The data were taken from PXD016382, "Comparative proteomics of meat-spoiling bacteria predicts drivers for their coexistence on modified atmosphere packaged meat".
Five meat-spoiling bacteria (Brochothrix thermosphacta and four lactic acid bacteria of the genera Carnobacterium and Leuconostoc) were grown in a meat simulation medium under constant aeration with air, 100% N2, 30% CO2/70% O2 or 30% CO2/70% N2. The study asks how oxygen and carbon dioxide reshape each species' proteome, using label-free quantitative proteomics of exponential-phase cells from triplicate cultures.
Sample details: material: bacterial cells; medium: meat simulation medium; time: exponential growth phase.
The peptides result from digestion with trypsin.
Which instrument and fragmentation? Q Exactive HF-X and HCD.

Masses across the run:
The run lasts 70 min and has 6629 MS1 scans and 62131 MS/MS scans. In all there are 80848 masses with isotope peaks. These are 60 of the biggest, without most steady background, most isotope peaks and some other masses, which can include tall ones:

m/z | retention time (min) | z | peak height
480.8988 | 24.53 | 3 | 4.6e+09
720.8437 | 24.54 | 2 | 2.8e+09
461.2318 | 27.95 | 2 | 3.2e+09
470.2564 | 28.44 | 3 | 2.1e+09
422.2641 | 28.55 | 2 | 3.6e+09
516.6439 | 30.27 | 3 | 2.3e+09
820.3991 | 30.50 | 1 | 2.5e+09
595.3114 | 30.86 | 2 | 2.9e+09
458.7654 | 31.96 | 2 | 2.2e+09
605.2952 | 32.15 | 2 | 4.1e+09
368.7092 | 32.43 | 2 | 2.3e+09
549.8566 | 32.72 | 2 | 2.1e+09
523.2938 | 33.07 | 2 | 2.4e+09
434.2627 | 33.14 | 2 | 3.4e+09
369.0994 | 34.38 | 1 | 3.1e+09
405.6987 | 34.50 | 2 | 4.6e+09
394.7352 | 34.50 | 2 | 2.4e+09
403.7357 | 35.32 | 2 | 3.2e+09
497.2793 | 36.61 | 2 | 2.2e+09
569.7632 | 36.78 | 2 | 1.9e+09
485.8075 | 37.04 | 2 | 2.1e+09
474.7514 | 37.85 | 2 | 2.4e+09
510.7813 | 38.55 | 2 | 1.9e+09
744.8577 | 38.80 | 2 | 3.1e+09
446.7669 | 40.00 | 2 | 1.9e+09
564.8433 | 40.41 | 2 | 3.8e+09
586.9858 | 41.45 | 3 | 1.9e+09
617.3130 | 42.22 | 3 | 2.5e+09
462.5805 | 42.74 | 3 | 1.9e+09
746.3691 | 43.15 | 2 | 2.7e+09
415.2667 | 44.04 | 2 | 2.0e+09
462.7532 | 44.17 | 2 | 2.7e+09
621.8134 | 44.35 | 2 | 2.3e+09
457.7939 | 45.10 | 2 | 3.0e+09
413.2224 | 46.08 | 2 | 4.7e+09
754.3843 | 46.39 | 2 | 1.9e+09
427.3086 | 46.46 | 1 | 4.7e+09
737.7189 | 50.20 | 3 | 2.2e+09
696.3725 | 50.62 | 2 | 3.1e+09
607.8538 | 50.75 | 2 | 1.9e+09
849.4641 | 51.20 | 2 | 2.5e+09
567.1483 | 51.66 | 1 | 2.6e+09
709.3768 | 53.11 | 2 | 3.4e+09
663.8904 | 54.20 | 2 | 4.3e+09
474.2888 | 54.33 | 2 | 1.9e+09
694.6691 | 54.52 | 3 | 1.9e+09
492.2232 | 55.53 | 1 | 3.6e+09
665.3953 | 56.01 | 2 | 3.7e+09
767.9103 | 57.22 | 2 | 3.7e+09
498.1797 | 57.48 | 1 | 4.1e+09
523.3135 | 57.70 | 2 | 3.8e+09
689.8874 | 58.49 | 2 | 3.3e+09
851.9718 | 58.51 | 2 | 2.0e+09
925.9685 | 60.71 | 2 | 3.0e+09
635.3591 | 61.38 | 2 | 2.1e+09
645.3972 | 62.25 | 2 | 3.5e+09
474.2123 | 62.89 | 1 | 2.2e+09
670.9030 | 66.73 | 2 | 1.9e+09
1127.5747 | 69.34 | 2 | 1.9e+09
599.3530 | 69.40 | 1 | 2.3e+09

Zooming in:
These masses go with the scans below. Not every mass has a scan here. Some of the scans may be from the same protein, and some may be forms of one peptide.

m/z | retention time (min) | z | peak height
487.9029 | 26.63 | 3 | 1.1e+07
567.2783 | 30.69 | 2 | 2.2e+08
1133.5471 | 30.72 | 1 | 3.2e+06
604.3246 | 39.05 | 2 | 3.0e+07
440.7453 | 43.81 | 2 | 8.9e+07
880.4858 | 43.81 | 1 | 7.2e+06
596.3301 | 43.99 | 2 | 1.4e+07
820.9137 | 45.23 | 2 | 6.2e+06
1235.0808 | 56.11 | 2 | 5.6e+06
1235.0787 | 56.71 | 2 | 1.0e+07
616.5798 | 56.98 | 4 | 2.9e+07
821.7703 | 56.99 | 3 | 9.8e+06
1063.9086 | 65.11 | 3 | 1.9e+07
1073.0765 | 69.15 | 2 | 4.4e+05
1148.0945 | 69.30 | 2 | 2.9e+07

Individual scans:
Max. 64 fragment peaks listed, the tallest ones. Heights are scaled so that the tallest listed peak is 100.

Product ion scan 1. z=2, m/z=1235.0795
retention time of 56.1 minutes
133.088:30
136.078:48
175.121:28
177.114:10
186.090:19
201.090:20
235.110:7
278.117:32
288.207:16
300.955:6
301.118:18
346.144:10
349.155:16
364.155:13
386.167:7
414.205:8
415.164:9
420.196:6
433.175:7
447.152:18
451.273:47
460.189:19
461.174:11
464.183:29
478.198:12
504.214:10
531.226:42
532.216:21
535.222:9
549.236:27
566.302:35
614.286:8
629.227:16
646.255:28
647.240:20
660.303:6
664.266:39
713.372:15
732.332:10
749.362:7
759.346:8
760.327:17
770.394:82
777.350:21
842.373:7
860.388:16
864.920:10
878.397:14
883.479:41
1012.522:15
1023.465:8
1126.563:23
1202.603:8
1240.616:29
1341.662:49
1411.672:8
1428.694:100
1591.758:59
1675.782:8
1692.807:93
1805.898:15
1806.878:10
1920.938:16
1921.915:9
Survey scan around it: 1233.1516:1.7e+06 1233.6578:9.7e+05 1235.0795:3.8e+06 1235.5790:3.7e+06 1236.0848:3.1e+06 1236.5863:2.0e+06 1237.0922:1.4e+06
Sequences that fit:
1. EAYNADITYSTNNELGFDYLR (99%)
Source protein: Protein translocase subunit SecA (secA, A0AAW9JZ44)
Fragment assignments: 136.08 imm Y, 175.12 y1, 186.09 NA internal, 201.09 b2, 235.11 AY internal, 278.12 YN internal, 288.21 y2, 301.12 NAD internal, 346.14 b3-18, 349.16 AYN internal, 364.16 b3, 414.21 NADI internal, 420.20 AYNA internal, 451.27 y3, 460.19 b4-18, 461.17 b4-17, 464.18 YNAD internal, 478.20 b4, 531.23 b5-18, 532.22 b5-17, 549.24 b5, 566.30 y4, 646.26 b6-18, 647.24 b6-17, 664.27 b6, 713.37 y5, 759.35 b7-18, 760.33 b7-17, 770.39 y6, 777.35 b7, 860.39 b8-18, 878.40 b8, 883.48 y7, 1012.52 y8, 1126.56 y9, 1240.62 y10, 1341.66 y11, 1411.67 y12-17, 1428.69 y12, 1591.76 y13, 1675.78 y14-17, 1692.81 y14, 1805.90 y15, 1920.94 y16

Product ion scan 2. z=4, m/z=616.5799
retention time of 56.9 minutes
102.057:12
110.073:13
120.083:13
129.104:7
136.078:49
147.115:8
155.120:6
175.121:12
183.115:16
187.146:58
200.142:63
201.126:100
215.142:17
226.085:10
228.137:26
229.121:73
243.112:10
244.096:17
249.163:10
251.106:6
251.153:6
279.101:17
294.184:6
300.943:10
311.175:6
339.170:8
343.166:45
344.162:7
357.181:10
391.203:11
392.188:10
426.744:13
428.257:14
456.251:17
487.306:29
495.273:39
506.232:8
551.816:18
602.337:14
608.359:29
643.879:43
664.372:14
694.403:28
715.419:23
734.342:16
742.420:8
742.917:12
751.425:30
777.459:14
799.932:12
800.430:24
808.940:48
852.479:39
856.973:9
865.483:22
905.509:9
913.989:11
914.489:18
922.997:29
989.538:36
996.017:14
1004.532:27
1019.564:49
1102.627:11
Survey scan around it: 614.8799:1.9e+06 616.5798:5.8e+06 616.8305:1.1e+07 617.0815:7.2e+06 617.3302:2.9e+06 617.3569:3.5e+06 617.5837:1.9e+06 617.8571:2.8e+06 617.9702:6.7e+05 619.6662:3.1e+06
Sequences that fit:
1. VENLYDIDNTALIHHIDQALR (99%)
Source protein: Protein translocase subunit SecA (secA, A0AAW9JZ44)
Fragment assignments: 102.06 imm E, 110.07 imm H, 136.08 imm Y, 175.12 y1, 200.14 NL-28 internal, 201.13 a2, 226.09 EN-18 internal, 228.14 NL internal, 229.12 b2, 244.10 EN internal, 251.11 YD-28 internal, 251.15 IH internal, 279.10 YD internal, 339.17 ENL-18 internal, 343.17 b3, 357.18 ENL internal, 391.20 NLY internal, 392.19 LYD internal, 426.74 y7^2, 428.26 a4, 456.25 b4, 487.31 y4, 495.27 y8^2, 506.23 NLYD internal, 551.82 y9^2, 602.34 y5, 608.36 y10^2, 643.88 y11^2, 694.40 y12^2, 715.42 y6, 734.34 b6, 742.42 y13-18^2, 742.92 y13-17^2, 751.43 y13^2, 799.93 y14-18^2, 800.43 y14-17^2, 808.94 y14^2, 852.48 y7, 856.97 y15-17^2, 865.48 y15^2, 913.99 y16-18^2, 914.49 y16-17^2, 923.00 y16^2, 989.54 y8, 996.02 y17-17^2, 1004.53 y17^2, 1102.63 y9

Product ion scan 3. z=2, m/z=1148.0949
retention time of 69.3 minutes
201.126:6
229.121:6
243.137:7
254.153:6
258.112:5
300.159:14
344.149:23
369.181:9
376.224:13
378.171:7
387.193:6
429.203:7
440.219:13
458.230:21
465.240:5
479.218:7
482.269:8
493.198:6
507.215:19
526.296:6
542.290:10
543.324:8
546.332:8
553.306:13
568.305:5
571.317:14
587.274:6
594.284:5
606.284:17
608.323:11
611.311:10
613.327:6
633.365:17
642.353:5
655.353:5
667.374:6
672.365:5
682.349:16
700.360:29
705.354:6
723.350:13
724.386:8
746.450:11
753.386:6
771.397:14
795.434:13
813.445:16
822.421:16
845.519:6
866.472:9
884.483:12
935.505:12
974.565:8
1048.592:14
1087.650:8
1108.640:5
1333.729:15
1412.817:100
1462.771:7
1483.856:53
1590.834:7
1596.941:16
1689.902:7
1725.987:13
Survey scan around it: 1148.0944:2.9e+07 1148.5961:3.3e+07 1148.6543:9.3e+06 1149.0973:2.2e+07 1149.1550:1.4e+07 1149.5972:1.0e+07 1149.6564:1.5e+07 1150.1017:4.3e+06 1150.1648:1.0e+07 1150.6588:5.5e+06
Sequences that fit:
1. DIDYVVQEGEVLIVDQFTGR (99%)
Source protein: Protein translocase subunit SecA (secA, A0AAW9JZ44)
Fragment assignments: 201.13 a2, 229.12 b2, 344.15 b3, 378.17 DYV internal, 479.22 a4, 507.22 b4, 606.28 b5, 608.32 y5, 667.37 y12^2, 705.35 b6, 723.35 y6, 822.42 y7, 935.51 y8, 1048.59 y9, 1333.73 y12, 1462.77 y13, 1590.83 y14, 1689.90 y15

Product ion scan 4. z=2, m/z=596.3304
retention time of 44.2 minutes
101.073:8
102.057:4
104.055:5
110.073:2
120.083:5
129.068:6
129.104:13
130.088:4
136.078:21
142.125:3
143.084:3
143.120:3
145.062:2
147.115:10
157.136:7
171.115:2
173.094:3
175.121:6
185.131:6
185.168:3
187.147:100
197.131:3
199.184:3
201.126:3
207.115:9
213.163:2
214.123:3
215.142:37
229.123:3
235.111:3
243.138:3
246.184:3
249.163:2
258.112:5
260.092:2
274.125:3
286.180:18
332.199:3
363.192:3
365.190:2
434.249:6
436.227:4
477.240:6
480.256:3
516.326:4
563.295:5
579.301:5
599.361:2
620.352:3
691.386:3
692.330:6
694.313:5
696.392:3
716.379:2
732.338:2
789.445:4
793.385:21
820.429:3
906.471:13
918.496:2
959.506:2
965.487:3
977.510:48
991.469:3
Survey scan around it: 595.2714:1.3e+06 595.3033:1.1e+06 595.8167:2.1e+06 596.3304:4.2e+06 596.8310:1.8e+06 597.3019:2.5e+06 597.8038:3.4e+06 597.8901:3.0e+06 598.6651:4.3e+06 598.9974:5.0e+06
Sequences that fit:
1. TIALTEEGMVK (90%)
Source protein: Protein translocase subunit SecA (secA, A0AAW9JZ44)
Fragment assignments: 102.06 imm E, 104.06 imm M, 129.10 y1-18, 130.09 y1-17, 147.12 y1, 157.14 IA-28 internal, 185.13 IA internal, 187.15 a2, 197.13 b2-18, 215.14 b2, 246.18 y2, 286.18 b3, 434.25 y4, 480.26 y9-18^2, 563.30 y5, 793.39 y7, 906.47 y8, 959.51 y9-18, 977.51 y9

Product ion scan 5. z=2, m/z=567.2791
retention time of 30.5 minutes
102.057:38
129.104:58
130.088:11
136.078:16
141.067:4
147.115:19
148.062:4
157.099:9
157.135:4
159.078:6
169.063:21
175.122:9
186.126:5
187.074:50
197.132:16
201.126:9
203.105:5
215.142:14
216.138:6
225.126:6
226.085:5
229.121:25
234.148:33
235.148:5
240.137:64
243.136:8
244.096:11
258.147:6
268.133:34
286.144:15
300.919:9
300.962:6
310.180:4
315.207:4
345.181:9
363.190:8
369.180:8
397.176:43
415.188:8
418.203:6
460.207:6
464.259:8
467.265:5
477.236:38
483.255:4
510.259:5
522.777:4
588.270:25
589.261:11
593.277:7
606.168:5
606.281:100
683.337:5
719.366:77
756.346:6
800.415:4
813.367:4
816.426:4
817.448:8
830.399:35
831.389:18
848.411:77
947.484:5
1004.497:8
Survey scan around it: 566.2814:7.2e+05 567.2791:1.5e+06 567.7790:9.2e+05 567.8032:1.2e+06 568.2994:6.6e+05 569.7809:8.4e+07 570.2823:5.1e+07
Sequences that fit:
1. EGVEIENESK (99%)
Source protein: Protein translocase subunit SecA (secA, A0AAW9JZ44)
Fragment assignments: 102.06 a1, 129.10 y1-18, 130.09 y1-17, 147.12 y1, 157.10 GV internal, 159.08 a2, 169.06 b2-18, 187.07 b2, 201.13 VE-28 internal, 215.14 EI-28 internal, 216.14 y2-18, 225.13 EI-18 internal, 226.09 EN-18 internal, 229.12 VE internal, 234.15 y2, 243.14 EI internal, 244.10 EN internal, 258.15 a3, 268.13 b3-18, 286.14 b3, 345.18 y3-18, 363.19 y3, 397.18 b4-18, 415.19 b4, 460.21 y4-17, 477.24 y4, 510.26 b5-18, 588.27 y5-18, 606.28 y5, 719.37 y6, 830.40 y7-18, 831.39 y7-17, 848.41 y7, 947.48 y8, 1004.50 y9

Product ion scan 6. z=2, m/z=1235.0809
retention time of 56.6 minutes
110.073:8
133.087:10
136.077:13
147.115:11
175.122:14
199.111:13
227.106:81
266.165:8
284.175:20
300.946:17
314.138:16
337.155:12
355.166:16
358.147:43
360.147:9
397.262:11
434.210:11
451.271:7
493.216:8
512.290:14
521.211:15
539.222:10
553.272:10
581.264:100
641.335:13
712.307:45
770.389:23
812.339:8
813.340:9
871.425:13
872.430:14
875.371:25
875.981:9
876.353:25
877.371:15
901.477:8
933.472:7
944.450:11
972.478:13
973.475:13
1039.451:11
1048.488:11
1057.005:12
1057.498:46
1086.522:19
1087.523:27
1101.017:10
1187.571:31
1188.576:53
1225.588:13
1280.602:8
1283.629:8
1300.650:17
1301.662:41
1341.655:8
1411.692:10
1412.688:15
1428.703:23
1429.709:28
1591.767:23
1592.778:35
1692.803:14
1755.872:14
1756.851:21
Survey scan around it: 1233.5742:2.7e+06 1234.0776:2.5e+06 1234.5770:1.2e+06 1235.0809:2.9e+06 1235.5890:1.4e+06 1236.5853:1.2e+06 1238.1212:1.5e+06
The same precursor as scan 1 and at about the same time. Recurring here: that scan's y1, y3, y6, y11, y12, y13 and y14.
Sequences that fit:
1. EAYNADITYSTNNELGFDYLR (90%)
Source protein: Protein translocase subunit SecA (secA, A0AAW9JZ44)
Fragment assignments: 136.08 imm Y, 175.12 y1, 451.27 y3, 770.39 y6, 1341.66 y11, 1428.70 y12, 1429.71 y12 13C, 1591.77 y13, 1592.78 y13 13C, 1692.80 y14

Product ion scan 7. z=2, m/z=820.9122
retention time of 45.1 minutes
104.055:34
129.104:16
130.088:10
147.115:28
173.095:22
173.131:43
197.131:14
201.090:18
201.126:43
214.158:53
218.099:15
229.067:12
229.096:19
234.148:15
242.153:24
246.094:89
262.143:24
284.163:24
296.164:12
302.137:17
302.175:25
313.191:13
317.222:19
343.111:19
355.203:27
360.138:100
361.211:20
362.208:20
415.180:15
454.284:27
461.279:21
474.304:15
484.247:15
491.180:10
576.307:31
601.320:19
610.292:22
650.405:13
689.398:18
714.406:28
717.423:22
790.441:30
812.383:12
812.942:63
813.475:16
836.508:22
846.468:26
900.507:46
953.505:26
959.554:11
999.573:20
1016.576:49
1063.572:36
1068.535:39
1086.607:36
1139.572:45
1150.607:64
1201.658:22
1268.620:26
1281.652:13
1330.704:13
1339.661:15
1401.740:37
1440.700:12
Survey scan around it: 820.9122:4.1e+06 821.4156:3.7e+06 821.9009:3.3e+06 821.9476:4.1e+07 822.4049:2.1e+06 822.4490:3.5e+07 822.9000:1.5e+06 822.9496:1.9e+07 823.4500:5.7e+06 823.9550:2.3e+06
Sequences that fit:
1. SLTAEADYTIDVQSK (99%)
Source protein: Protein translocase subunit SecA (secA, A0AAW9JZ44)
Fragment assignments: 129.10 y1-18, 130.09 y1-17, 147.12 y1, 173.13 a2, 201.13 b2, 234.15 y2, 284.16 b3-18, 302.14 TAE internal, 302.18 b3, 355.20 b4-18, 362.21 y3, 461.28 y4, 484.25 b5-18, 576.31 y5, 689.40 y6, 790.44 y7, 953.51 y8, 1068.54 y9, 1139.57 y10, 1268.62 y11, 1339.66 y12, 1440.70 y13
Probably mixed in: MNNMSYSVLM(ox)HGLK, charge 2, m/z 820.89; its peaks: 246.09 b2, 317.22 y3, 360.14 b3, 454.28 y4, 491.18 b4, 601.32 y5, 714.41 y6, 813.48 y7, 900.51 y8, 1063.57 y9, 1150.61 y10, 1281.65 y11

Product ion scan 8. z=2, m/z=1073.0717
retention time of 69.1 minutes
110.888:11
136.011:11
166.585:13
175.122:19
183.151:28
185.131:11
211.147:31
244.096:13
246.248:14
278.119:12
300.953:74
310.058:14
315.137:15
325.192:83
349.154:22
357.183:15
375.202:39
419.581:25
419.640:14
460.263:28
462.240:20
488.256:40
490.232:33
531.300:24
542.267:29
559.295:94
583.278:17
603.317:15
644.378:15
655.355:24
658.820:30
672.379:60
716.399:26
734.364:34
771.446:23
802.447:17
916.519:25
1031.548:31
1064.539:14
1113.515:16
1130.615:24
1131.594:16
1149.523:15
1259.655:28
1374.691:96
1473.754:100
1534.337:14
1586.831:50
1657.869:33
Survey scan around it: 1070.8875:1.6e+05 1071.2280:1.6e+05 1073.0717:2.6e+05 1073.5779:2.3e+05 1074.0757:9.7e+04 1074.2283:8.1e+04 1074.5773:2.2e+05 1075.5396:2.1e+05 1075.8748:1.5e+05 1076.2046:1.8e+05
Sequences that fit:
1. PLNYAIVDEVDSILIDEAR (99%)
Source protein: Protein translocase subunit SecA (secA, A0AAW9JZ44)
Fragment assignments: 175.12 y1, 183.15 a2, 185.13 AI internal, 211.15 b2, 278.12 NY internal, 325.19 b3, 349.15 NYA internal, 375.20 y3, 460.26 a4, 462.24 LNYA internal, 488.26 b4, 490.23 y4, 531.30 a5, 542.27 b5-17, 559.30 b5, 603.32 y5, 655.36 b6-17, 672.38 b6, 716.40 y6, 771.45 b7, 916.52 y8, 1031.55 y9, 1064.54 prec-17^2, 1130.62 y10, 1259.66 y11, 1374.69 y12, 1473.75 y13, 1586.83 y14, 1657.87 y15

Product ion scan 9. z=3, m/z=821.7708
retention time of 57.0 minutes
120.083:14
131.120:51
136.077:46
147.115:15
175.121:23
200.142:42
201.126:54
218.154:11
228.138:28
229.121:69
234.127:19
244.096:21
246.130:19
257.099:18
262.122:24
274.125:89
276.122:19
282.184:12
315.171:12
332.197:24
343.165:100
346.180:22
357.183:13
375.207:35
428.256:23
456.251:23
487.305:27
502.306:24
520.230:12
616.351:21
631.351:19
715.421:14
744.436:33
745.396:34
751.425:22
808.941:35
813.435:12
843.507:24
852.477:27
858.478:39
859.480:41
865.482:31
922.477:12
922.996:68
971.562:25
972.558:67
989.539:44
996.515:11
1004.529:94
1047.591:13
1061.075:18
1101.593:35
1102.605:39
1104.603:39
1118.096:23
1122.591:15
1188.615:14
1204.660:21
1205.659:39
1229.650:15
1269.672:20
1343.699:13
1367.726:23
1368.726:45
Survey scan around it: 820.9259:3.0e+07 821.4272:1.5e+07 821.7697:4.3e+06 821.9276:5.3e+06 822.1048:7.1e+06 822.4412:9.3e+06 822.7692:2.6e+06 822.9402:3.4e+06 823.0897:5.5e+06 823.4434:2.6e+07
Same neutral mass as scan 2, at another charge and at about the same time. Recurring here: scan 2's y6, y7, y8, y13^2, y14^2, y15^2, y16^2 and y17^2.
Sequences that fit:
1. VENLYDIDNTALIHHIDQALR (99%)
Source protein: Protein translocase subunit SecA (secA, A0AAW9JZ44)
Fragment assignments: 136.08 imm Y, 175.12 y1, 200.14 NL-28 internal, 201.13 a2, 228.14 NL internal, 229.12 b2, 244.10 EN internal, 315.17 a3, 343.17 b3, 357.18 ENL internal, 428.26 a4, 456.25 b4, 487.31 y4, 715.42 y6, 751.43 y13^2, 808.94 y14^2, 852.48 y7, 865.48 y15^2, 922.48 b16-18^2, 923.00 y16^2, 989.54 y8, 1004.53 y17^2, 1061.08 y18^2, 1118.10 y19^2

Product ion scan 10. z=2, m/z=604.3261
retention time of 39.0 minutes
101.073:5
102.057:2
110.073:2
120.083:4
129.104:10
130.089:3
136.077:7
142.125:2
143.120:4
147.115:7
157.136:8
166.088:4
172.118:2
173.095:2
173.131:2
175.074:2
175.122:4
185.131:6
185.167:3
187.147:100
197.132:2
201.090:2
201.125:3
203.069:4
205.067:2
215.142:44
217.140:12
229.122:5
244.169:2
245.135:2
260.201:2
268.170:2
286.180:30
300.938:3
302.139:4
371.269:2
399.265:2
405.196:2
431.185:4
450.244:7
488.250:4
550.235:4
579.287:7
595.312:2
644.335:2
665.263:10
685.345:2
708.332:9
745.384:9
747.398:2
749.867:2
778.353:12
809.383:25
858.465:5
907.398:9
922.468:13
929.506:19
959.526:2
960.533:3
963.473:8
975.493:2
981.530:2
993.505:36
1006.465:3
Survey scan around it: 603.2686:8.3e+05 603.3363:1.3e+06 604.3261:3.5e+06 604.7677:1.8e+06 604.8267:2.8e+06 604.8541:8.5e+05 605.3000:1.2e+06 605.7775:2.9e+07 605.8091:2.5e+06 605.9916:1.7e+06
Relative to scan 4, this peptide measures about 15.99 Da heavier. The peaks in common include that scan's b2, b3 and y1. Shifted by that mass: that scan's y4 to 450.24, y5 to 579.29, y7 to 809.38, y8 to 922.47, y9 to 993.51.
Sequences that fit:
1. TIALTEEGM(ox)VK (99%)
Source protein: Protein translocase subunit SecA (secA, A0AAW9JZ44)
Fragment assignments: 102.06 imm E, 129.10 y1-18, 130.09 y1-17, 147.12 y1, 157.14 IA-28 internal, 185.13 IA internal, 187.15 a2, 197.13 b2-18, 205.07 GM(ox) internal, 215.14 b2, 268.17 b3-18, 286.18 b3, 371.27 a4, 399.27 b4, 405.20 y7^2, 450.24 y4, 488.25 y9-18^2, 579.29 y5, 644.34 y6-64, 708.33 y6, 745.38 y7-64, 809.38 y7, 858.47 y8-64, 922.47 y8, 929.51 y9-64, 975.49 y9-18, 993.51 y9
Probably mixed in: SDVEIDMEDR, charge 2, m/z 604.77; its peaks: 175.12 y1, 203.07 b2, 302.14 b3, 431.19 b4, 550.24 y4, 665.26 y5, 778.35 y6, 907.40 y7, 1006.47 y8

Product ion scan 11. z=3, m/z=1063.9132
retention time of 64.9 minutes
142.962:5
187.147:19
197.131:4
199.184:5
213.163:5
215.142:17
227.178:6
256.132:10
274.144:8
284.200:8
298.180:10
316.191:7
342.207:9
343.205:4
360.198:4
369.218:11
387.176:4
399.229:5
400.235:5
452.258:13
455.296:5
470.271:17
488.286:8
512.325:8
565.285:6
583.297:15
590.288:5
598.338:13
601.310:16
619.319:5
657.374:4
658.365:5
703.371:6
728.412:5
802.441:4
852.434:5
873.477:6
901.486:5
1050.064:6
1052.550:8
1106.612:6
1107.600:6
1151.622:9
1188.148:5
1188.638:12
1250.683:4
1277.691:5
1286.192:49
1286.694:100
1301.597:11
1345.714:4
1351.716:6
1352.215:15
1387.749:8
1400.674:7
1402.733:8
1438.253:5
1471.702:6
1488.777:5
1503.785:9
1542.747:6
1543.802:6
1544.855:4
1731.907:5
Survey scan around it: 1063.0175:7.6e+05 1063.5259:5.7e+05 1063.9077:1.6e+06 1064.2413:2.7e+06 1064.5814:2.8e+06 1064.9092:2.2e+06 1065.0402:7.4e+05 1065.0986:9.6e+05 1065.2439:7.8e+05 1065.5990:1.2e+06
Sequences that fit:
1. TLTATMPVYLNALAGEGVHVVTVNEYLASR (90%)
Source protein: Protein translocase subunit SecA (secA, A0AAW9JZ44)
Fragment assignments: 187.15 a2, 197.13 b2-18, 215.14 b2, 256.13 TAT-18 internal, 274.14 TAT internal, 298.18 b3-18, 316.19 b3, 360.20 PVY internal, 369.22 b4-18, 470.27 b5-18, 488.29 b5, 601.31 b6-18, 619.32 b6, 658.37 PVYLNA internal, 852.43 y7, 1050.06 y20^2, 1052.55 y9, 1106.61 y21^2, 1151.62 y10, 1188.15 y22^2, 1250.68 y11, 1277.69 y24-17^2, 1286.19 y24^2, 1286.69 y24^2 13C, 1351.72 y25^2, 1352.22 y25^2 13C, 1387.75 y12

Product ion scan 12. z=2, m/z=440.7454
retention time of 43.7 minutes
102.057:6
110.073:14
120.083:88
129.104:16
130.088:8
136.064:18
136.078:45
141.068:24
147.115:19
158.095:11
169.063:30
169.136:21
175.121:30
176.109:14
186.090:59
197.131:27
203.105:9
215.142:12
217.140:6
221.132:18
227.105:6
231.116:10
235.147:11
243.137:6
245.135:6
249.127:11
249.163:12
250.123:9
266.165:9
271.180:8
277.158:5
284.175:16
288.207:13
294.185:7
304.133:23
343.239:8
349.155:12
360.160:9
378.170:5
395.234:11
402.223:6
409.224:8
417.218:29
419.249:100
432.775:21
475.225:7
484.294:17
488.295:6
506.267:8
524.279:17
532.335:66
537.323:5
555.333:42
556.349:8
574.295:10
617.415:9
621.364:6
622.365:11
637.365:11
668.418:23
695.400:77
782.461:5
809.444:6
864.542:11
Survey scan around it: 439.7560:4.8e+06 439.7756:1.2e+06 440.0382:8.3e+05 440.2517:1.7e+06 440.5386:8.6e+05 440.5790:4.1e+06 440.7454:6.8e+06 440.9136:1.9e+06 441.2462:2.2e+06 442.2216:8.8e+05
Sequences that fit:
1. ANYIMLR (99%)
Source protein: Protein translocase subunit SecA (secA, A0AAW9JZ44)
Fragment assignments: 136.08 imm Y, 158.10 a2, 169.06 b2-17, 175.12 y1, 186.09 b2, 271.18 y2-17, 288.21 y2, 349.16 b3, 402.22 y3-17, 419.25 y3, 532.34 y4, 695.40 y5, 809.44 y6

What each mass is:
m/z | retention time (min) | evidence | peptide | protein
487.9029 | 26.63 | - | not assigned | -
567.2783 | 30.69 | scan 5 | EGVEIENESK | secA
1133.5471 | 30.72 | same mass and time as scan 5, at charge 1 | EGVEIENESK | secA
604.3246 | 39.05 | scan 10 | TIALTEEGM(ox)VK | secA
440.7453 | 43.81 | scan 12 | ANYIMLR | secA
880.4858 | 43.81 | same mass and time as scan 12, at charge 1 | ANYIMLR | secA
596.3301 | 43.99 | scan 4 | TIALTEEGMVK | secA
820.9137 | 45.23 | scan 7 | SLTAEADYTIDVQSK | secA
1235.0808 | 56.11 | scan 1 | EAYNADITYSTNNELGFDYLR | secA
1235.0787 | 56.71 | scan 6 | EAYNADITYSTNNELGFDYLR | secA
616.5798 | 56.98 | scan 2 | VENLYDIDNTALIHHIDQALR | secA
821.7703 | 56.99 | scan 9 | VENLYDIDNTALIHHIDQALR | secA
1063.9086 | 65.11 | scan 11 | TLTATMPVYLNALAGEGVHVVTVNEYLASR | secA
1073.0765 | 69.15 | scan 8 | PLNYAIVDEVDSILIDEAR | secA
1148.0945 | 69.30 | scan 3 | DIDYVVQEGEVLIVDQFTGR | secA

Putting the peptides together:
- Scans 1, 2, 3, 4, 5, 6, 7, 8, 9, 10, 11 and 12: 9 peptides of Protein translocase subunit SecA (secA, A0AAW9JZ44). These scans cover residues 107-136, 166-186, 200-218, 243-268, 275-322 and 341-350 of its 839 residues.